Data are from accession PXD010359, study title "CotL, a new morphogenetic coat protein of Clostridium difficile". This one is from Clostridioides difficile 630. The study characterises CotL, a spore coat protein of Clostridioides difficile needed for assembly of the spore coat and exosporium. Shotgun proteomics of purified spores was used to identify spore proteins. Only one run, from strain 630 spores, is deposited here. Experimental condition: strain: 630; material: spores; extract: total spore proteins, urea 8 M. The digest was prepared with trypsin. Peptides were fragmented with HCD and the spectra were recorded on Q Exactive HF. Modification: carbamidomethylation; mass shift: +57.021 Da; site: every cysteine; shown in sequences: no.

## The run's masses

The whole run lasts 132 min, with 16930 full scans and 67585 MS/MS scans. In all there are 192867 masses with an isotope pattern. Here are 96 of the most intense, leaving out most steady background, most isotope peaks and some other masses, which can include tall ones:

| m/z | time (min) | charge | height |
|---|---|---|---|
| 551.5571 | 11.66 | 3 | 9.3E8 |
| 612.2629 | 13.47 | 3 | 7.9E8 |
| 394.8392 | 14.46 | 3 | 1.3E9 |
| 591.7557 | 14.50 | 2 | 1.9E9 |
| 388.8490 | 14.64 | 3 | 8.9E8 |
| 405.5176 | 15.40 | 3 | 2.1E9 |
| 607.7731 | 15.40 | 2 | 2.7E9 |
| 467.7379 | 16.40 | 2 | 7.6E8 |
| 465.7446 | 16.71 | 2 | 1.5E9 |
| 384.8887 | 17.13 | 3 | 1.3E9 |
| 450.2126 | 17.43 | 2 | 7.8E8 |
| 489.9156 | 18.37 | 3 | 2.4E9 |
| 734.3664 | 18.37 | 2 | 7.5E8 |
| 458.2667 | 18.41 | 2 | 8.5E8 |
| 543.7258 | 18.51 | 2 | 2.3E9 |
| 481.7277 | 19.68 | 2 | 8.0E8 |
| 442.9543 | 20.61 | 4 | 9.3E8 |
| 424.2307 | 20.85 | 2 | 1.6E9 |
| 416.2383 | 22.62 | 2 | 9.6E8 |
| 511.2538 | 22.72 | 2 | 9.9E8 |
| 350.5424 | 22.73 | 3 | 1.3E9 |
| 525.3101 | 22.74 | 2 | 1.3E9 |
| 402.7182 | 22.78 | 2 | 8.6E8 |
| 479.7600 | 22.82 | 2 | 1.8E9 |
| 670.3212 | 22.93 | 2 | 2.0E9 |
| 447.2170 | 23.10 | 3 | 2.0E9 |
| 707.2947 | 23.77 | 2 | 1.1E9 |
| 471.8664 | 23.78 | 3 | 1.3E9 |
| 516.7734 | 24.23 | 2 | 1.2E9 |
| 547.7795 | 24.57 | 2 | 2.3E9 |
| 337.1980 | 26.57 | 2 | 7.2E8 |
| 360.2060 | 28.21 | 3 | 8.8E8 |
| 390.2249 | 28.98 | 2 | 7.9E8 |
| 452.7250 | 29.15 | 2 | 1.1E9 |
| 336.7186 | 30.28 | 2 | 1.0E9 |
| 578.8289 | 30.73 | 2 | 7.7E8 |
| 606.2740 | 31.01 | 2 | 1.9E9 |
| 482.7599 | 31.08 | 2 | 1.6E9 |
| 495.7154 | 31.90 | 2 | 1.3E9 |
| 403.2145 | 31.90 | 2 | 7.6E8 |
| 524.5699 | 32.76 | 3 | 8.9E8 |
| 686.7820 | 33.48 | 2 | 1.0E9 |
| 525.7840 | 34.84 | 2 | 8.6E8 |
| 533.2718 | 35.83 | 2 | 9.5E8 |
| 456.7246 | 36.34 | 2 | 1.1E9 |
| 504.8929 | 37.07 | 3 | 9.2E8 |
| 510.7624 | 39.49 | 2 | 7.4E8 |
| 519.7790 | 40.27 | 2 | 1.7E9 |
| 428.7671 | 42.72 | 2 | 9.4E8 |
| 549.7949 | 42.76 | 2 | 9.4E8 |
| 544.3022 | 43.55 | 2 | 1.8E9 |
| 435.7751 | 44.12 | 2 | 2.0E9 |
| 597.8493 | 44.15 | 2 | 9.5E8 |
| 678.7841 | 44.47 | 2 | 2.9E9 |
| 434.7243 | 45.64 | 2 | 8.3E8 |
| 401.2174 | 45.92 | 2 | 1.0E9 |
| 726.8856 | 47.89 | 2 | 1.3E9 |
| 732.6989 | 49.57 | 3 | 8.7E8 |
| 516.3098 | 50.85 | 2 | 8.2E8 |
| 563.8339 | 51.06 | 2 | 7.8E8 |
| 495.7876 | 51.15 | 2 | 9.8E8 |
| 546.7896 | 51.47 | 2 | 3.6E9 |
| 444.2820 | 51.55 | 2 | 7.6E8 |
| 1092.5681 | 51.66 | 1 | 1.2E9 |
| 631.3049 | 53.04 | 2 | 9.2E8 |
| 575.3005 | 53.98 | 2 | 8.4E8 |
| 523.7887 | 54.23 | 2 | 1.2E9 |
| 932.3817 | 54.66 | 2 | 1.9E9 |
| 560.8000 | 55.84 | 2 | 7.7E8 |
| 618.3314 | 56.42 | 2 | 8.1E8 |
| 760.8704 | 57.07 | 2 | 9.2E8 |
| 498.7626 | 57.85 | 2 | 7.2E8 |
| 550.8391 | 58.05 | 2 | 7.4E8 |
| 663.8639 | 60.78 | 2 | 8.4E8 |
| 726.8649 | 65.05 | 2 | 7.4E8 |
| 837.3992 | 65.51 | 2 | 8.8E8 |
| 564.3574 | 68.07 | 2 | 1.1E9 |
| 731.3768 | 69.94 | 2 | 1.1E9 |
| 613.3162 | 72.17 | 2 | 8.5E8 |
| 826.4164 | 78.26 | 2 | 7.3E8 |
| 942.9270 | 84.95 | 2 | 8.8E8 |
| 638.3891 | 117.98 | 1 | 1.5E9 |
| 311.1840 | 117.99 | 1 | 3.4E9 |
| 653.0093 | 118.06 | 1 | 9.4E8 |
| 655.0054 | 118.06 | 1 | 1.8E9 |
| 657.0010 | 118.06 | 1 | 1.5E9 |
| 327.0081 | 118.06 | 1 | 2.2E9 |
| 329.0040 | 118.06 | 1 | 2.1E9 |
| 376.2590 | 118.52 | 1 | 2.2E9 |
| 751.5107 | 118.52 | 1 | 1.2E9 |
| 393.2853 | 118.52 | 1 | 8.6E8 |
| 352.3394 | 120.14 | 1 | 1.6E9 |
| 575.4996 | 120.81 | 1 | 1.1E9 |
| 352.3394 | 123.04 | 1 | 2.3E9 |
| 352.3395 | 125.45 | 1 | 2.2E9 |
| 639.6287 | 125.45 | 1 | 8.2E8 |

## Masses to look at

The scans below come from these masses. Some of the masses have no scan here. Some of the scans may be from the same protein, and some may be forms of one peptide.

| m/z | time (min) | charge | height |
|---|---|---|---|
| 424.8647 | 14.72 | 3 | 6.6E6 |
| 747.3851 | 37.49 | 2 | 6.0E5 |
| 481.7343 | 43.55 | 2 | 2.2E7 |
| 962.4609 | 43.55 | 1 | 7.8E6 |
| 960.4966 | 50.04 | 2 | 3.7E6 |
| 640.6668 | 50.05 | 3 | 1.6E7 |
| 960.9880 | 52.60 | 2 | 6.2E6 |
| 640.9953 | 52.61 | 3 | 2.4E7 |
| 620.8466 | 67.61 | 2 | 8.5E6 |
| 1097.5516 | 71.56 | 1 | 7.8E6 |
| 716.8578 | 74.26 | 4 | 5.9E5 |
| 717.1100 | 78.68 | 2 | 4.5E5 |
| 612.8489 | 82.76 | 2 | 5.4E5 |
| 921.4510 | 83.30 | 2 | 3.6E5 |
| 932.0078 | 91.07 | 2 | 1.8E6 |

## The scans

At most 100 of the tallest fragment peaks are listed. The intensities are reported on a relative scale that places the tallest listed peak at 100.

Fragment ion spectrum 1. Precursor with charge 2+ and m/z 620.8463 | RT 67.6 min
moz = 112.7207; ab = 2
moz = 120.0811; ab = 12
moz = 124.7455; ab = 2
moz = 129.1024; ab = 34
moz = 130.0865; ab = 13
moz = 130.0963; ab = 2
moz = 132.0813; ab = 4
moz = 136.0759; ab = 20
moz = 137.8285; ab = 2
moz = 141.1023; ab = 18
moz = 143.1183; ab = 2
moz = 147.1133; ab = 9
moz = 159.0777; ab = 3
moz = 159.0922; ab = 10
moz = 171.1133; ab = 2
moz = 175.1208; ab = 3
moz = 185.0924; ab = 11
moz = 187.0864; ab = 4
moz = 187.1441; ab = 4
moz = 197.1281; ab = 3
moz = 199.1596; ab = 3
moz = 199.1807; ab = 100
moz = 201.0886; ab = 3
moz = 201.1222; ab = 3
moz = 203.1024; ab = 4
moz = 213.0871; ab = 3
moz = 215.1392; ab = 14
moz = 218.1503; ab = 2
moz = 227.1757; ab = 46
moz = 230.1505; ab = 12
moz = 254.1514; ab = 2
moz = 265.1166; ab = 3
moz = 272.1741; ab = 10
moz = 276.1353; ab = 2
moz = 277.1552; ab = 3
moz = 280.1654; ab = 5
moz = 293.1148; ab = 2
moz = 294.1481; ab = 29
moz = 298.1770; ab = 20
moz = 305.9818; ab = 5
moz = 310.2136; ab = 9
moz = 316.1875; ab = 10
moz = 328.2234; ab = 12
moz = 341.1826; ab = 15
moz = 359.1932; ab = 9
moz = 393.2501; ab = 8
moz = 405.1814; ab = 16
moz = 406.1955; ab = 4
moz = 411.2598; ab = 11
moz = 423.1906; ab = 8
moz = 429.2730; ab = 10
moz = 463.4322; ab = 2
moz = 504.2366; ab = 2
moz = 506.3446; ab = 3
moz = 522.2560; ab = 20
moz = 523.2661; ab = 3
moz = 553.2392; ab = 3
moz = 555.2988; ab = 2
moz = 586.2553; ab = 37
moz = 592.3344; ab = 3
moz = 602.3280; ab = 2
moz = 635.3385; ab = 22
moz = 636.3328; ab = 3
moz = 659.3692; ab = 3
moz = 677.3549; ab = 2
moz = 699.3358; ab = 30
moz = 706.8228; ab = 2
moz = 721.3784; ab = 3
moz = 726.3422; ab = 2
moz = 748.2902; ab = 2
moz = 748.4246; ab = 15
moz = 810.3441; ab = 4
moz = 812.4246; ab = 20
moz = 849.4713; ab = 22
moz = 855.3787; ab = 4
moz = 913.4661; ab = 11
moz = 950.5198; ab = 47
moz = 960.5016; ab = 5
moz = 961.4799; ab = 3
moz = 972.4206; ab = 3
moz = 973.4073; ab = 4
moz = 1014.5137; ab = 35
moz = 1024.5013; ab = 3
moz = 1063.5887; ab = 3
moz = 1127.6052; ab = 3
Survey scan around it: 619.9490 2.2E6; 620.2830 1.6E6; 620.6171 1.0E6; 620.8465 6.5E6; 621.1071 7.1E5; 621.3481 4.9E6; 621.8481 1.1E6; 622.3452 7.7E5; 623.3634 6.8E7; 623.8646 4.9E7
Possible sequences:
* ILTTLLYEM(+15.99)K (0.99)
Marked peaks: {"129.1024": "y1-H2O", "130.0865": "y1-NH3", "136.0759": "immonium Y", "147.1133": "y1", "185.0924": "internal TT-H2O", "187.1441": "internal LT-CO", "197.1281": "internal LT-H2O", "199.1807": "a2", "203.1024": "internal TT", "215.1392": "internal LT", "227.1757": "b2", "230.1505": "y2-CH4SO", "265.1166": "internal YE-CO", "276.1353": "y2-H2O", "277.1552": "internal LY", "293.1148": "internal YE", "294.1481": "y2", "298.1770": "internal LTT-H2O", "310.2136": "b3-H2O", "316.1875": "internal LTT", "328.2234": "b3", "359.1932": "y3-CH4SO", "405.1814": "y3-H2O", "406.1955": "internal LYE", "411.2598": "b4-H2O", "423.1906": "y3", "429.2730": "b4", "522.2560": "y4-CH4SO", "555.2988": "y9-H2O++", "586.2553": "y4", "635.3385": "y5-CH4SO", "699.3358": "y5", "748.4246": "y6-CH4SO", "812.4246": "y6", "849.4713": "y7-CH4SO", "913.4661": "y7", "950.5198": "y8-CH4SO", "1014.5137": "y8", "1127.6052": "y9"}

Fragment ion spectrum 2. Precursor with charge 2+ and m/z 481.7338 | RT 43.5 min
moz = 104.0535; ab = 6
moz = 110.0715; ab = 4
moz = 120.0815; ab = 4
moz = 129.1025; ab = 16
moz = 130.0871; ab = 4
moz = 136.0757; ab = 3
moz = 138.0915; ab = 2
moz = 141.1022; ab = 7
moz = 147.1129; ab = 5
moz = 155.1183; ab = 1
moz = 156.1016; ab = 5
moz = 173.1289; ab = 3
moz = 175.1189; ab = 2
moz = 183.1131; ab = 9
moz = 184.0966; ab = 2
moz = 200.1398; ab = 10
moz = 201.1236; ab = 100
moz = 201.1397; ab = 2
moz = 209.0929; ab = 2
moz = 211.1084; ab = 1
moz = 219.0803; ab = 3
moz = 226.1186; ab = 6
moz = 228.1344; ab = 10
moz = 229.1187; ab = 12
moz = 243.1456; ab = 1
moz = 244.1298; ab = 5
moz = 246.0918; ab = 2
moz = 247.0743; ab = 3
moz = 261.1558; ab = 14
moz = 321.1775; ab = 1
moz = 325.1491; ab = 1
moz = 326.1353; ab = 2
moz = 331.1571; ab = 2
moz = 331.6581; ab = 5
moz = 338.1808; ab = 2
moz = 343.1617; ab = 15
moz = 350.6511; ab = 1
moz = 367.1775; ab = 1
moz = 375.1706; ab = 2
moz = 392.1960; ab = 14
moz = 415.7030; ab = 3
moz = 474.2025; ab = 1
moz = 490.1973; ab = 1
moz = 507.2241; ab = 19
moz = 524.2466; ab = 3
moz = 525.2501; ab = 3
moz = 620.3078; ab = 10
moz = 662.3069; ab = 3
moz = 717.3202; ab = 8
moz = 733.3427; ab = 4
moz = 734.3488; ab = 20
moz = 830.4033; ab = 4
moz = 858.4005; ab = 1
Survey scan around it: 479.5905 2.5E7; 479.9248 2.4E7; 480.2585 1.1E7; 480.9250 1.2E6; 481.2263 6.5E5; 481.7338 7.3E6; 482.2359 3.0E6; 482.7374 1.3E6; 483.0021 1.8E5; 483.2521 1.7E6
Possible sequences:
* DLNIDMNK (0.99)
Marked peaks: {"104.0535": "immonium M", "129.1025": "y1-H2O", "130.0871": "y1-NH3", "147.1129": "y1", "200.1398": "internal LN-CO", "201.1236": "a2", "211.1084": "b2-H2O", "219.0803": "internal DM-CO", "228.1344": "internal LN", "229.1187": "b2", "243.1456": "y2-H2O", "244.1298": "y2-NH3", "246.0918": "internal MN", "247.0743": "internal DM", "261.1558": "y2", "325.1491": "b3-H2O", "326.1353": "b3-NH3", "343.1617": "b3", "375.1706": "y3-NH3", "392.1960": "y3", "415.7030": "y7-NH3++", "474.2025": "internal NIDM", "490.1973": "y4-NH3", "507.2241": "y4", "620.3078": "y5", "717.3202": "y6-NH3", "734.3488": "y6", "830.4033": "y7-NH3"}

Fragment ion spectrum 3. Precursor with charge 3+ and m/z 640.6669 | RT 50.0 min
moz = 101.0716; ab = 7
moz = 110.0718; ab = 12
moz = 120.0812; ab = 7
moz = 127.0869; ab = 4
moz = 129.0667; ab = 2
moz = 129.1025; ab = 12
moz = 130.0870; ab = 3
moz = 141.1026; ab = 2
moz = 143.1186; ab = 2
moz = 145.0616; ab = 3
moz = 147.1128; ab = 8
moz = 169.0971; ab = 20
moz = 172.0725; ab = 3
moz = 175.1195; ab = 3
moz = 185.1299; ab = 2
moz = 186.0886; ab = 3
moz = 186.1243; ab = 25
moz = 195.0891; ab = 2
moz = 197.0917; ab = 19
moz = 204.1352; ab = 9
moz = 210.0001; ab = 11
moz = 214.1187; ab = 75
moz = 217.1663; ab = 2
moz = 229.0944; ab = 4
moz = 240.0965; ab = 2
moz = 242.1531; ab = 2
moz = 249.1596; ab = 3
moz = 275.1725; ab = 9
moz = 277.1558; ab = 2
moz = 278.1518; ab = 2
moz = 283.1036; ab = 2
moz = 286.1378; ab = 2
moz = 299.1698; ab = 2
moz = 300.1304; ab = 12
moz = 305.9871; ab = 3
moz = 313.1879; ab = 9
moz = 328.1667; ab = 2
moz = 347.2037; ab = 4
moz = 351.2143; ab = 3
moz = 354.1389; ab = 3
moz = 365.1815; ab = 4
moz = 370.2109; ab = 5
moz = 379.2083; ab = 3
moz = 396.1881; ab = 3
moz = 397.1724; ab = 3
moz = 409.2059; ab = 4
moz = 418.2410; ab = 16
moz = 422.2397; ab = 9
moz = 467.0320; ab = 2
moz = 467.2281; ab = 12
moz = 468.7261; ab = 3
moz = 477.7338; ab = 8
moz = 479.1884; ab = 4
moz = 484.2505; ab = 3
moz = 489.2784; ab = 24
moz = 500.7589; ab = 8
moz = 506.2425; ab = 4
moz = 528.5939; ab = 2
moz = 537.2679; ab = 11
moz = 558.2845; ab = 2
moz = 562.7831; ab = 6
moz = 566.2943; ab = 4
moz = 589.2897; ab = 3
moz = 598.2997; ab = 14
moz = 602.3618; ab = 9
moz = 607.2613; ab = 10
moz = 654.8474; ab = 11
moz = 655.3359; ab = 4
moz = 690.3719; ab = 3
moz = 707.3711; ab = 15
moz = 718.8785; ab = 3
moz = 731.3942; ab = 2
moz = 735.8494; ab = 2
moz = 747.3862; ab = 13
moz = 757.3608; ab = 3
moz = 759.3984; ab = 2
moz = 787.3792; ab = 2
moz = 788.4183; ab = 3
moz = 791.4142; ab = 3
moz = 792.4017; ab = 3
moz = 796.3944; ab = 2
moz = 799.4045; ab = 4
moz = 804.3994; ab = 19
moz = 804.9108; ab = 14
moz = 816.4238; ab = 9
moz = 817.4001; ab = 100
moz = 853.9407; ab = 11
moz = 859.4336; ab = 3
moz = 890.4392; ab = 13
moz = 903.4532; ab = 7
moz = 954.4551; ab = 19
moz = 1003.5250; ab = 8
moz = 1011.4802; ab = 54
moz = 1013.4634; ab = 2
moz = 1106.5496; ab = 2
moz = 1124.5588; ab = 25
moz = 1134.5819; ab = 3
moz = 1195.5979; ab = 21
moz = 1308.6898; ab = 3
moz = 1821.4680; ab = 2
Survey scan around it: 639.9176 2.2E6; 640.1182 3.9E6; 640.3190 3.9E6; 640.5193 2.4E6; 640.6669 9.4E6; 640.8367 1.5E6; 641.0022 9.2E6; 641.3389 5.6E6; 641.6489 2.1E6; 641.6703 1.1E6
Possible sequences:
* VNVNGGAIAIGHPIGCSGAR (0.99)
Marked peaks: {"101.0716": "internal GA-CO", "110.0718": "immonium H", "129.0667": "internal GA", "145.0616": "internal SG", "172.0725": "internal NG", "175.1195": "y1", "185.1299": "internal AI", "186.0886": "internal GGA", "186.1243": "a2", "195.0891": "internal GH", "197.0917": "b2-NH3", "214.1187": "b2", "229.0944": "internal NGG", "299.1698": "internal GGAI", "300.1304": "internal NGGA", "313.1879": "b3", "379.2083": "internal AIGH", "409.2059": "y8++", "467.2281": "b5-NH3", "468.7261": "y9-H2O++", "477.7338": "y9++", "484.2505": "b5", "506.2425": "y10++", "562.7831": "y11++", "589.2897": "y12-H2O++", "598.2997": "y12++", "607.2613": "y6", "654.8474": "y13++", "690.3719": "y14++", "718.8785": "y15++", "747.3862": "y16++", "804.3994": "y17++", "817.4001": "y8", "853.9407": "y18++", "954.4551": "y9", "1011.4802": "y10", "1106.5496": "y11-H2O", "1124.5588": "y11", "1195.5979": "y12", "1308.6898": "y13"}

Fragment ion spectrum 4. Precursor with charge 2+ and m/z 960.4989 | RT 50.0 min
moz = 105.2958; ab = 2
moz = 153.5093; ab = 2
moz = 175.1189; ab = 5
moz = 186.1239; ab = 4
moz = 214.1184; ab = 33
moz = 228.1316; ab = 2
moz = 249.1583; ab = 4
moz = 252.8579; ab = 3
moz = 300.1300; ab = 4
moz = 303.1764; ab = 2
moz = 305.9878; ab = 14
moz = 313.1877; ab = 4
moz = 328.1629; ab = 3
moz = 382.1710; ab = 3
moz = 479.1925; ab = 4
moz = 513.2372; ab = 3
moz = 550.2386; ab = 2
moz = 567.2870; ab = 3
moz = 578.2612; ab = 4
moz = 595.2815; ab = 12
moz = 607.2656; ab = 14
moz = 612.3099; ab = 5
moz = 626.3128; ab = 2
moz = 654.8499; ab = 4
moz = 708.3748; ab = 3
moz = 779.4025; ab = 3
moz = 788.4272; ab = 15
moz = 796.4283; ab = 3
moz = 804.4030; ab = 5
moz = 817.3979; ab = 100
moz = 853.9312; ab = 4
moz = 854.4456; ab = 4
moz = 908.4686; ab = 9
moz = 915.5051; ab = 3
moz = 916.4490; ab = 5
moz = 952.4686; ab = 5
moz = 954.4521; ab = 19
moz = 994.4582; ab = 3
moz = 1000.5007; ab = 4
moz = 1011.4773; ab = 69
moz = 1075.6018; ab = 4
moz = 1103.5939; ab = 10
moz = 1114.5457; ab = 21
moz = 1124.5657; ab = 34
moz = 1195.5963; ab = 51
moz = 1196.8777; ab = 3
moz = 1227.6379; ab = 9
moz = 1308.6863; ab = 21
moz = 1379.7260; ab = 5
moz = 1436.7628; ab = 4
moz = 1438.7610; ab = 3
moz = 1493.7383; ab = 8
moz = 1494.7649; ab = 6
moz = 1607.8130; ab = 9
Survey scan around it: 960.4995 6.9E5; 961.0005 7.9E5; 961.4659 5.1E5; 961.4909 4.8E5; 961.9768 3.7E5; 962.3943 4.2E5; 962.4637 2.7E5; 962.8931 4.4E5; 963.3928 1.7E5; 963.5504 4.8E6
The same neutral mass as scan 3, at another charge and at about the same time. The peaks in common include that scan's y9, y10, y11, y12, y13, y13++, y17++ and y18++.
Possible sequences:
* VNVNGGAIAIGHPIGCSGAR (0.99)
Marked peaks: {"175.1189": "y1", "186.1239": "a2", "214.1184": "b2", "300.1300": "internal NGGA", "303.1764": "y3", "313.1877": "b3", "328.1629": "internal NVN", "550.2386": "y5", "595.2815": "b7-NH3", "607.2656": "y6", "612.3099": "b7", "654.8499": "y13++", "708.3748": "b8-NH3", "779.4025": "b9-NH3", "796.4283": "b9", "804.4030": "y17++", "817.3979": "y8", "853.9312": "y18++", "954.4521": "y9", "994.4582": "y10-NH3", "1011.4773": "y10", "1075.6018": "a12", "1103.5939": "b12", "1124.5657": "y11", "1195.5963": "y12", "1308.6863": "y13", "1379.7260": "y14", "1436.7628": "y15", "1493.7383": "y16", "1607.8130": "y17"}

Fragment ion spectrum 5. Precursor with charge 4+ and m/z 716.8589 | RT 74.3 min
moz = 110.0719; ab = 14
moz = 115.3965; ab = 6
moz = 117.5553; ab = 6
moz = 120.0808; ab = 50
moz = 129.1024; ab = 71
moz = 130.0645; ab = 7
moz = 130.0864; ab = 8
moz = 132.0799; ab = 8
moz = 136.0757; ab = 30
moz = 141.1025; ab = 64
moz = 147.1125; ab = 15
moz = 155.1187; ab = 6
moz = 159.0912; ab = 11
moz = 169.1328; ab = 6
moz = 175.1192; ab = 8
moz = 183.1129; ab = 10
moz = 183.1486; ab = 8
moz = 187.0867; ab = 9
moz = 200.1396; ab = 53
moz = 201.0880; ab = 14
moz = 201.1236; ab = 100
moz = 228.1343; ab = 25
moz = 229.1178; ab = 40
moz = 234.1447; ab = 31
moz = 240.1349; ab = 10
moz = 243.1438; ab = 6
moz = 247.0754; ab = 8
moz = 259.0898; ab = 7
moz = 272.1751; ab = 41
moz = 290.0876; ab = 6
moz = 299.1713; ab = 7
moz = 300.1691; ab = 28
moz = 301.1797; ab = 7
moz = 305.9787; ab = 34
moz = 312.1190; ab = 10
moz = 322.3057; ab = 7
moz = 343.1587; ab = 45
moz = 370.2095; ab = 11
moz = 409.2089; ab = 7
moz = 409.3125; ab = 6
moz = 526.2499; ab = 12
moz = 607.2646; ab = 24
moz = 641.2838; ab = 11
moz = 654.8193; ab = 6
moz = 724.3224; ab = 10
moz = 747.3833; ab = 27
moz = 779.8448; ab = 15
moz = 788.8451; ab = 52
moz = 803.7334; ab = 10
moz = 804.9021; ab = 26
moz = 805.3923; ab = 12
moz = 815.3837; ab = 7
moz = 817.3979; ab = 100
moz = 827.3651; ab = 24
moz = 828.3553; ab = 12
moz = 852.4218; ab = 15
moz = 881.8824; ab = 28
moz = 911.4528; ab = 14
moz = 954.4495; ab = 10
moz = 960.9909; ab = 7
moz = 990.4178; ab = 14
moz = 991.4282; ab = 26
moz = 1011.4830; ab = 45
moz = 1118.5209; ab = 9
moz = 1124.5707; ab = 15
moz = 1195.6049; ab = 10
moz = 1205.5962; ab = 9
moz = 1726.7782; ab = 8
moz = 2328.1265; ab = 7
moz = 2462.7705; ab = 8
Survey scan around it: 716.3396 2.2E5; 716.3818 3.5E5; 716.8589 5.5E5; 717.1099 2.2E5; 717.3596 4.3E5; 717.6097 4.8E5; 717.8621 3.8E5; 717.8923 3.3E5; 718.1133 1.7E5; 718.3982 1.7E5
Compared with scan 4, this peptide measures about 944.42 Da heavier. Recurring here: that scan's y1, y6, y8, y9, y10, y11 and y12.
Possible sequences:
* DLNIDMNKVNVN(+0.98)GGAIAIGHPIGCSGAR (0.98)
Marked peaks: {"110.0719": "immonium H", "175.1192": "y1", "201.1236": "a2", "229.1178": "b2", "299.1713": "internal GGAI", "343.1587": "b3", "409.2089": "y8++", "607.2646": "y6", "747.3833": "y16++", "803.7334": "y24+++", "804.9021": "y17++", "817.3979": "y8", "911.4528": "y19++", "954.4495": "y9", "960.9909": "y20++", "1011.4830": "y10", "1124.5707": "y11", "1195.6049": "y12"}

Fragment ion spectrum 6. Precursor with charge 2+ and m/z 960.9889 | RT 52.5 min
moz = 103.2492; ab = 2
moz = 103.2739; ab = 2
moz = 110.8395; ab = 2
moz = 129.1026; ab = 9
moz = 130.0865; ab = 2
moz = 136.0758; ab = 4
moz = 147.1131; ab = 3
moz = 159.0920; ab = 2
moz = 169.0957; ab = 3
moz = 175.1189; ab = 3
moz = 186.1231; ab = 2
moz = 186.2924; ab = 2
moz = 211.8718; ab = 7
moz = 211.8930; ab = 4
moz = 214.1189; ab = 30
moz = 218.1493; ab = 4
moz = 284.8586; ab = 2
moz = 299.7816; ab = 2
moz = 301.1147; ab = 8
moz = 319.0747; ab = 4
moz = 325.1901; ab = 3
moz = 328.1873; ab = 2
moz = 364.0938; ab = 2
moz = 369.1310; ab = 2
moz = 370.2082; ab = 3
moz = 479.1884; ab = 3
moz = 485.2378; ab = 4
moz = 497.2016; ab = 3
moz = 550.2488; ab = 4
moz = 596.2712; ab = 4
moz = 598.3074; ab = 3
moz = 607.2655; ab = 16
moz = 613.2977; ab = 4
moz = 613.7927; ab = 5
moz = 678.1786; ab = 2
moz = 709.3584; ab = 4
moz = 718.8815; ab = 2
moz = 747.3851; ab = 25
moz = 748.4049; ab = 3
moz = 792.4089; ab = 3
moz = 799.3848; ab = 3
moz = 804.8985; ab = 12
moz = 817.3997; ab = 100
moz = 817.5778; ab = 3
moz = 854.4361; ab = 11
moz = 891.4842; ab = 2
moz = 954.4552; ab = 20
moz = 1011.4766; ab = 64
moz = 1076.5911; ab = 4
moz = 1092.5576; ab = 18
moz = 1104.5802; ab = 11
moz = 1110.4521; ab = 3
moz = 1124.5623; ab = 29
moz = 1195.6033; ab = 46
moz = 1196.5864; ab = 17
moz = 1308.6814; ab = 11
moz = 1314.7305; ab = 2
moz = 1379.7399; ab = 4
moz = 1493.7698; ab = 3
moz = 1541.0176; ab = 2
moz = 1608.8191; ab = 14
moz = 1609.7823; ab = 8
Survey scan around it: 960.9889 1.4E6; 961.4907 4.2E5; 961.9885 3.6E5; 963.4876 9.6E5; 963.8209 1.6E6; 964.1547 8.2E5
Relative to scan 4, the neutral mass is about 0.98 Da heavier. Recurring here: scan 4's y8, y9, y10, y11, y12, y13, y14 and y16. Shifted by that mass, divided by the ion's charge: that scan's b7 to 613.2977, b12 to 1104.5802, y17 to 1608.8191, y17++ to 804.8985, y18++ to 854.4361.
Possible sequences:
* VNVN(+0.98)GGAIAIGHPIGCSGAR (0.99)
Marked peaks: {"175.1189": "y1", "186.1231": "a2", "214.1189": "b2", "301.1147": "internal N(+0.98)GGA", "485.2378": "b5", "550.2488": "y5", "596.2712": "b7-NH3", "598.3074": "y12++", "607.2655": "y6", "613.2977": "b7", "709.3584": "b8-NH3", "718.8815": "y15++", "747.3851": "y16++", "799.3848": "y8-H2O", "804.8985": "y17++", "817.3997": "y8", "854.4361": "y18++", "954.4552": "y9", "1011.4766": "y10", "1076.5911": "a12", "1104.5802": "b12", "1124.5623": "y11", "1195.6033": "y12", "1308.6814": "y13", "1314.7305": "b14", "1379.7399": "y14", "1493.7698": "y16", "1608.8191": "y17"}

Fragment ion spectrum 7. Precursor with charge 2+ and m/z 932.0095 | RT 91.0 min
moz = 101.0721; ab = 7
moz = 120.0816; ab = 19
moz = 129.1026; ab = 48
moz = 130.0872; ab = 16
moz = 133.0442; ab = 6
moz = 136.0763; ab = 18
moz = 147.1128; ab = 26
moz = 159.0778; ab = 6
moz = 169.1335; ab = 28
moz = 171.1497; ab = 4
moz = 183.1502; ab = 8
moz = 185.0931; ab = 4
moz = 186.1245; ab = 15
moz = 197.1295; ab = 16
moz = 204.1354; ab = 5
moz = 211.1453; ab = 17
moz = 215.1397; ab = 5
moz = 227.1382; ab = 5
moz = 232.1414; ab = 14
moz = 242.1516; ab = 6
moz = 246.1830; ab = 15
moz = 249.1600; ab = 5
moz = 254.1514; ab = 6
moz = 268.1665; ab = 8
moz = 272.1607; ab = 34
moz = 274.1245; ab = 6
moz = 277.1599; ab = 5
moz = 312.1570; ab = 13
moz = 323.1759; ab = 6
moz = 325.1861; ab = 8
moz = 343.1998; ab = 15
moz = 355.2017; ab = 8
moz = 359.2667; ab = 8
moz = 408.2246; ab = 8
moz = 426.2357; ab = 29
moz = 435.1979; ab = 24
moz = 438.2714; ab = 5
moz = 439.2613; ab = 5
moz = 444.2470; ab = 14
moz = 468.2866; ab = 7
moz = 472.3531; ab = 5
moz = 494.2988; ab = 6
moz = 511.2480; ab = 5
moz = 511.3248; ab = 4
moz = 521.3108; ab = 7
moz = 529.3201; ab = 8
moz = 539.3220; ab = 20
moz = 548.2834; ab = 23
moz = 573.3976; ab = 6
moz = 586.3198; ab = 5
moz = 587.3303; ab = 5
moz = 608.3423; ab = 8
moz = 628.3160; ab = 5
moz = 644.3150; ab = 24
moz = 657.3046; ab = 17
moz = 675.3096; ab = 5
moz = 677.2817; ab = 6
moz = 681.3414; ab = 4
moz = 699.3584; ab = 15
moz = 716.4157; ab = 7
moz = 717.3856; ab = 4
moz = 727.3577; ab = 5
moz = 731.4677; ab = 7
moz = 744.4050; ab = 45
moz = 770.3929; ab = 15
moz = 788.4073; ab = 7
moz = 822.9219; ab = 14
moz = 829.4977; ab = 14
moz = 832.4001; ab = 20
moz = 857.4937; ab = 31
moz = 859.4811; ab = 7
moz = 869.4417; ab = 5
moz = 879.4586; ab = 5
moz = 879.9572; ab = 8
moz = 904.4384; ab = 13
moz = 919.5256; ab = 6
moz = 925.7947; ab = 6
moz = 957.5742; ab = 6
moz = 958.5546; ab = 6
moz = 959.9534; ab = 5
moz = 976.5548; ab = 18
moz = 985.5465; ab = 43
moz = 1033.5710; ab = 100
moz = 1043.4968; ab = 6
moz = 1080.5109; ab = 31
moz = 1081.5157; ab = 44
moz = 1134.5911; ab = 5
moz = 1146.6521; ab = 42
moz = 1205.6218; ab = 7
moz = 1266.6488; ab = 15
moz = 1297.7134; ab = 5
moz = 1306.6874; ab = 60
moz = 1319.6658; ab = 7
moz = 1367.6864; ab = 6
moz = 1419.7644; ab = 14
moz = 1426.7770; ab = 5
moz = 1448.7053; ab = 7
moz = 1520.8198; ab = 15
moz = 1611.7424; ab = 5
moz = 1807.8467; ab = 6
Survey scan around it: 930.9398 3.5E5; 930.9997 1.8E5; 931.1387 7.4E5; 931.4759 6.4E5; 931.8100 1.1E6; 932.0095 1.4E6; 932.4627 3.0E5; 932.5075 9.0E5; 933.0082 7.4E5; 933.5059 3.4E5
Possible sequences:
* TGLATLCIGGGMGTTLIVK (0.99)
Marked peaks: {"129.1026": "y1-H2O", "130.0872": "y1-NH3", "133.0442": "immonium C(cam)", "147.1128": "y1", "159.0778": "b2", "242.1516": "internal GLA", "246.1830": "y2", "254.1514": "b3-H2O", "272.1607": "b3", "325.1861": "b4-H2O", "343.1998": "b4", "359.2667": "y3", "426.2357": "b5-H2O", "444.2470": "b5", "472.3531": "y4", "539.3220": "b6-H2O", "573.3976": "y5", "699.3584": "b7-H2O", "731.4677": "y7", "919.5256": "y9", "958.5546": "y10-H2O", "976.5548": "y10", "1033.5710": "y11", "1146.6521": "y12", "1306.6874": "y13", "1419.7644": "y14", "1520.8198": "y15"}

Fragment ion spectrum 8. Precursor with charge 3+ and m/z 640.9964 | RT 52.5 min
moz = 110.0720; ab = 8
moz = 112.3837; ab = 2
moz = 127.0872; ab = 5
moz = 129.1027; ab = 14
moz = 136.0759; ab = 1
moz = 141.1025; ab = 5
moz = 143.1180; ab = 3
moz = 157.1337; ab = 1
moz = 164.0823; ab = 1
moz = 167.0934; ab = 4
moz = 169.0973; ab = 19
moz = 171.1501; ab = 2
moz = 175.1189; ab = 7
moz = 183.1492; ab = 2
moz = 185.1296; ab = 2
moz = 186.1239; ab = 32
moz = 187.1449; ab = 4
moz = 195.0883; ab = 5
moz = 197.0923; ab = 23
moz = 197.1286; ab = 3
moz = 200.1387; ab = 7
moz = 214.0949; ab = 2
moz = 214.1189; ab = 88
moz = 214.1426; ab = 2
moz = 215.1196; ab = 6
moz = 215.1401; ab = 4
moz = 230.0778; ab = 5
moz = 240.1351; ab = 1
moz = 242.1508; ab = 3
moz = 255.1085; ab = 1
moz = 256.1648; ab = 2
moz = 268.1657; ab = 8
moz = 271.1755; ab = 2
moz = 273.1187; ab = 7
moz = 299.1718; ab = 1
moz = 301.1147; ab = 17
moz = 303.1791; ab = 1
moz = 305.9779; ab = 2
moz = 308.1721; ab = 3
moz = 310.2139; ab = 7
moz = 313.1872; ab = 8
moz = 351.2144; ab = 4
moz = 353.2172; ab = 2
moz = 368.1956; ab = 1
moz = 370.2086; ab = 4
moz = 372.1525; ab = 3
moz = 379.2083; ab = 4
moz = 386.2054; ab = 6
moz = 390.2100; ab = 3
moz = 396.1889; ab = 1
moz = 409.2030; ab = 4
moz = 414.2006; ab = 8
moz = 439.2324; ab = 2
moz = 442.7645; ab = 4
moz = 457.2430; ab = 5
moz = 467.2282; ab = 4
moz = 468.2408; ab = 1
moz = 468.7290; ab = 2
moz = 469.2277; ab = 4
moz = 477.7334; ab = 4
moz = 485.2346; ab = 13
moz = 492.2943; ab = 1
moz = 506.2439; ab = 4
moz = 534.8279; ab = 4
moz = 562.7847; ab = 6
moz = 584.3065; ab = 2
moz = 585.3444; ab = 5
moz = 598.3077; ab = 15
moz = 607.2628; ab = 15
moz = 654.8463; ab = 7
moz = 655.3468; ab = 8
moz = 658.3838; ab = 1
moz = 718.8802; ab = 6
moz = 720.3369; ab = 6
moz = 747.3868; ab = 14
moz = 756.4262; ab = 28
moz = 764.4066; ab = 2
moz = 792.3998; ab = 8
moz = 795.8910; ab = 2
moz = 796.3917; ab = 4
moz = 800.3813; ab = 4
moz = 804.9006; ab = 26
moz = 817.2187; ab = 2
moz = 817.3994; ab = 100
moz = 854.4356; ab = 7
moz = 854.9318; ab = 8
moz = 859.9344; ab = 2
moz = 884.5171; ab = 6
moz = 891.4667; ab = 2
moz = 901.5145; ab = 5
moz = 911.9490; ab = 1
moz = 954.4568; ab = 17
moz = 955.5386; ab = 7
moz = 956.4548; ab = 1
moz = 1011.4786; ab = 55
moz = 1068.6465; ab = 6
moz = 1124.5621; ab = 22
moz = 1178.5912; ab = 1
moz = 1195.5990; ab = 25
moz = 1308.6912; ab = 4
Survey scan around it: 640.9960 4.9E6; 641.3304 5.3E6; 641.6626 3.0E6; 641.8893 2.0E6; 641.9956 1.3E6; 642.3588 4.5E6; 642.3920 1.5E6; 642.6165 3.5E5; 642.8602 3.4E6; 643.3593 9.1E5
Same neutral mass as scan 6, at another charge and at about the same time. Shared peaks include that scan's y11, y12, y12++, y13, y15++, y16++, y17++ and y18++.
Possible sequences:
* VNVN(+0.98)GGAIAIGHPIGCSGAR (0.99)
Marked peaks: {"110.0720": "immonium H", "157.1337": "internal AI-CO", "167.0934": "internal GH-CO", "175.1189": "y1", "185.1296": "internal AI", "186.1239": "a2", "195.0883": "internal GH", "197.0923": "b2-NH3", "214.1189": "b2", "215.1196": "b2 13C", "230.0778": "internal N(+0.98)GG", "242.1508": "internal GAI", "256.1648": "internal AIA", "268.1657": "internal PIG", "299.1718": "internal GGAI", "301.1147": "internal N(+0.98)GGA", "303.1791": "y3", "308.1721": "internal IGH", "313.1872": "b3", "379.2083": "internal AIGH", "390.2100": "y4", "409.2030": "y8++", "457.2430": "a5", "467.2282": "b5-H2O", "468.7290": "y9-H2O++", "477.7334": "y9++", "485.2346": "b5", "506.2439": "y10++", "562.7847": "y11++", "598.3077": "y12++", "607.2628": "y6", "654.8463": "y13++", "655.3468": "y13++ 13C", "718.8802": "y15++", "747.3868": "y16++", "795.8910": "y17-H2O++", "796.3917": "y17-NH3++", "804.9006": "y17++", "817.3994": "y8", "854.4356": "y18++", "854.9318": "y18++ 13C", "954.4568": "y9", "1011.4786": "y10", "1124.5621": "y11", "1195.5990": "y12", "1308.6912": "y13"}

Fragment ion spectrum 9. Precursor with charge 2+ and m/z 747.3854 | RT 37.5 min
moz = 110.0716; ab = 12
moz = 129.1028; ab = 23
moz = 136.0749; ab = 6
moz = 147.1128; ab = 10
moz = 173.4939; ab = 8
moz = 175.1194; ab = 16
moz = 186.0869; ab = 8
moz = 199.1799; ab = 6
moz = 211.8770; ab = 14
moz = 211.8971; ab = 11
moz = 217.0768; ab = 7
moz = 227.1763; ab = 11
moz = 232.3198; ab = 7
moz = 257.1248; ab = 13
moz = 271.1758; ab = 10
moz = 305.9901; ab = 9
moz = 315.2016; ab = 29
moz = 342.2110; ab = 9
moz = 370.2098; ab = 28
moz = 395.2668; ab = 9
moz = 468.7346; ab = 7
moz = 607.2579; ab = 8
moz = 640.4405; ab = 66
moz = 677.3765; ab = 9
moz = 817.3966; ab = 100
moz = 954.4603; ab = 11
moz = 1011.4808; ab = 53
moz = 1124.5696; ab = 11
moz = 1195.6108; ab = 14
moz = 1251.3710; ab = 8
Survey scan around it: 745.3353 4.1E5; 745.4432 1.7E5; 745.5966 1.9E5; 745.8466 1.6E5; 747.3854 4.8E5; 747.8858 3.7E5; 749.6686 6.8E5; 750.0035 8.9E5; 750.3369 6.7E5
Relative to scan 3, the neutral mass is about 426.22 Da lighter. Shared peaks include scan 3's y1, y6, y8, y9, y10, y11 and y12.
Possible sequences:
* GGAIAIGHPIGCSGAR (0.99)
Marked peaks: {"110.0716": "immonium H", "175.1194": "y1", "186.0869": "b3", "370.2098": "b5", "468.7346": "y9-H2O++", "607.2579": "y6", "677.3765": "b8", "817.3966": "y8", "954.4603": "y9", "1011.4808": "y10", "1124.5696": "y11", "1195.6108": "y12"}

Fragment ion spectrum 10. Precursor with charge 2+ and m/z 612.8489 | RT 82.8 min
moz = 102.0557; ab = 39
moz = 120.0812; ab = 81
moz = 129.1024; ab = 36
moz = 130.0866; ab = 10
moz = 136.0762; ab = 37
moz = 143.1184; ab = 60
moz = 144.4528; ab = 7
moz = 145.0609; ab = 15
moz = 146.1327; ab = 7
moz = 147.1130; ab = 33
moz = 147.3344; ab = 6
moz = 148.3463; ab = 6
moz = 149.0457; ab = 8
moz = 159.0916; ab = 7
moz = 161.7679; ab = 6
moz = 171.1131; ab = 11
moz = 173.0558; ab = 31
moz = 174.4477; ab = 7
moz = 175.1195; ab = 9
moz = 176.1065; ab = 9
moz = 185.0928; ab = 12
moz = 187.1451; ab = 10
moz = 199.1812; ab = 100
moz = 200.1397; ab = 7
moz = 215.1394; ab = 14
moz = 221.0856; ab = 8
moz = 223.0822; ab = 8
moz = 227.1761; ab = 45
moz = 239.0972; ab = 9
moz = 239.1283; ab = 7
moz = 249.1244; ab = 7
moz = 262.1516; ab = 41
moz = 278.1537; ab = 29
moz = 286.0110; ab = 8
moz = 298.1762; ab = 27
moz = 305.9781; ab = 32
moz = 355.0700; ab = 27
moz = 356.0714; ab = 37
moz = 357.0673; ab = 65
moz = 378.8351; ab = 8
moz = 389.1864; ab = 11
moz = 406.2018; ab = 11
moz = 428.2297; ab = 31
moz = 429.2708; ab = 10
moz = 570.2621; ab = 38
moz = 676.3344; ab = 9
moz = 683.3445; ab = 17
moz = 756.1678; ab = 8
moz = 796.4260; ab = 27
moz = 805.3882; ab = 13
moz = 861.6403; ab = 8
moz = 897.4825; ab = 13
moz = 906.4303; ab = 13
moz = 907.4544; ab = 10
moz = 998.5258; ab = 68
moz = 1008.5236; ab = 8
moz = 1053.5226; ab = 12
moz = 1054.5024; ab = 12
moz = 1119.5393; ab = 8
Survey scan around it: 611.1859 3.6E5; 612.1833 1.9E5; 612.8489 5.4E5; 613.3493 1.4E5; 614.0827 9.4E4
Against scan 1, this peptide measures about 15.99 Da lighter. Recurring here: that scan's b2, b4 and y1. Shifted by that mass: that scan's y2 to 278.1537, y4 to 570.2621, y5 to 683.3445, y6 to 796.4260, y7 to 897.4825.
Possible sequences:
* ILTTLLYEMK (0.99)
Marked peaks: {"102.0557": "immonium E", "129.1024": "y1-H2O", "130.0866": "y1-NH3", "136.0762": "immonium Y", "147.1130": "y1", "199.1812": "a2", "227.1761": "b2", "278.1537": "y2", "389.1864": "y3-H2O", "429.2708": "b4", "570.2621": "y4", "683.3445": "y5", "796.4260": "y6", "897.4825": "y7", "998.5258": "y8"}

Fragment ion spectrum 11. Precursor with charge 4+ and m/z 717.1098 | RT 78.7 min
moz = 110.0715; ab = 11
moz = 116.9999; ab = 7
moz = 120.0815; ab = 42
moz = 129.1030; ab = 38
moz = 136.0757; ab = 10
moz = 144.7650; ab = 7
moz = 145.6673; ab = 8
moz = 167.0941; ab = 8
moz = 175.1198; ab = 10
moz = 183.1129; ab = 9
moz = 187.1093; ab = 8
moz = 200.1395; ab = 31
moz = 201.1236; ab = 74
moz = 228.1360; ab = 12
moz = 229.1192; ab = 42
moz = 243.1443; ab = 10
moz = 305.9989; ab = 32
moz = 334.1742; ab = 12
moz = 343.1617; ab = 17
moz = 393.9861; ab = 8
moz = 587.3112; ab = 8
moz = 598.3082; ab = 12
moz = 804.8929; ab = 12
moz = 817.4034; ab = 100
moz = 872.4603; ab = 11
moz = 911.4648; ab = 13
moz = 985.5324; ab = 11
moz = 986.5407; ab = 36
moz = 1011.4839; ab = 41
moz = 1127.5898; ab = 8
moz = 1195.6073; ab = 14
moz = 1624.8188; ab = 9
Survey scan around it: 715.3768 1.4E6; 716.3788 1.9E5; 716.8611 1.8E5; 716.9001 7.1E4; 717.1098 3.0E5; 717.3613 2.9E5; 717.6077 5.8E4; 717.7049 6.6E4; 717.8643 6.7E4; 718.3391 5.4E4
Possible sequences:
* DLNIDMNKVNVN(+0.98)GGAIAIGHPIGCSGAR isolated at M+1 (0.85)
* anything else (0.15)
Marked peaks: {"110.0715": "immonium H", "175.1198": "y1", "200.1395": "internal LN-CO", "201.1236": "a2", "228.1360": "internal LN", "229.1192": "b2", "243.1443": "internal NK", "343.1617": "b3", "598.3082": "y12++", "817.4034": "y8", "911.4648": "y19++", "1011.4839": "y10", "1195.6073": "y12"}

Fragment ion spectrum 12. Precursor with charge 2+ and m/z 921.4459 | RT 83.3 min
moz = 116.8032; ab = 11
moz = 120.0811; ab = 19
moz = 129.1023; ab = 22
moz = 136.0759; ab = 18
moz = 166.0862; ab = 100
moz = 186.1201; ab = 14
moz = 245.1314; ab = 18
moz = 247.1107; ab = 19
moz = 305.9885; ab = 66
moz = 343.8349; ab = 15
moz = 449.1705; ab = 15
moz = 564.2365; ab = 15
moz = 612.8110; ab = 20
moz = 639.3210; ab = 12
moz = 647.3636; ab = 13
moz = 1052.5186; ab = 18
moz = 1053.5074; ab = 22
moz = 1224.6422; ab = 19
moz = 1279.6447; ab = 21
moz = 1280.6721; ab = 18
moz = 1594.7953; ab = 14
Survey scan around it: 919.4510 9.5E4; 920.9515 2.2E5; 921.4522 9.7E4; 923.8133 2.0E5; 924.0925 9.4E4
Possible sequences: no peptide assigned

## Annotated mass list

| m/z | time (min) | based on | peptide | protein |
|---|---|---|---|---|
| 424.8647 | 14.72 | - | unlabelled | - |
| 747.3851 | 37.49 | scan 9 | GGAIAIGHPIGCSGAR | thlA |
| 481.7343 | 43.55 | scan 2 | DLNIDMNK | thlA |
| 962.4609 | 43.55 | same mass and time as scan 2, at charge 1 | DLNIDMNK | thlA |
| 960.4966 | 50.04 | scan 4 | VNVNGGAIAIGHPIGCSGAR | thlA |
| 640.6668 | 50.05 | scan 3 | VNVNGGAIAIGHPIGCSGAR | thlA |
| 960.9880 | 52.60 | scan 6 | VNVN(+0.98)GGAIAIGHPIGCSGAR | thlA |
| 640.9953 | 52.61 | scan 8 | VNVN(+0.98)GGAIAIGHPIGCSGAR | thlA |
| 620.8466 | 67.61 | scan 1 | ILTTLLYEM(+15.99)K | thlA |
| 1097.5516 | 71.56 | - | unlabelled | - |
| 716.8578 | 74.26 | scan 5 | DLNIDMNKVNVN(+0.98)GGAIAIGHPIGCSGAR | thlA |
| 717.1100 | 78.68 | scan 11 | DLNIDMNKVNVN(+0.98)GGAIAIGHPIGCSGAR isolated at M+1 | thlA |
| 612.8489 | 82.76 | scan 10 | ILTTLLYEMK | thlA |
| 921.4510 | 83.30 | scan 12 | unlabelled | - |
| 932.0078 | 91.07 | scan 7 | TGLATLCIGGGMGTTLIVK | thlA |

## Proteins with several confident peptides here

- Scans 1, 2, 3, 4, 5, 6, 7, 8, 9, 10 and 11: 6 peptides of Acetyl-CoA acetyltransferase (thlA, Q18AR0). These scans cover residues 329-366 and 372-390 of its 391 residues.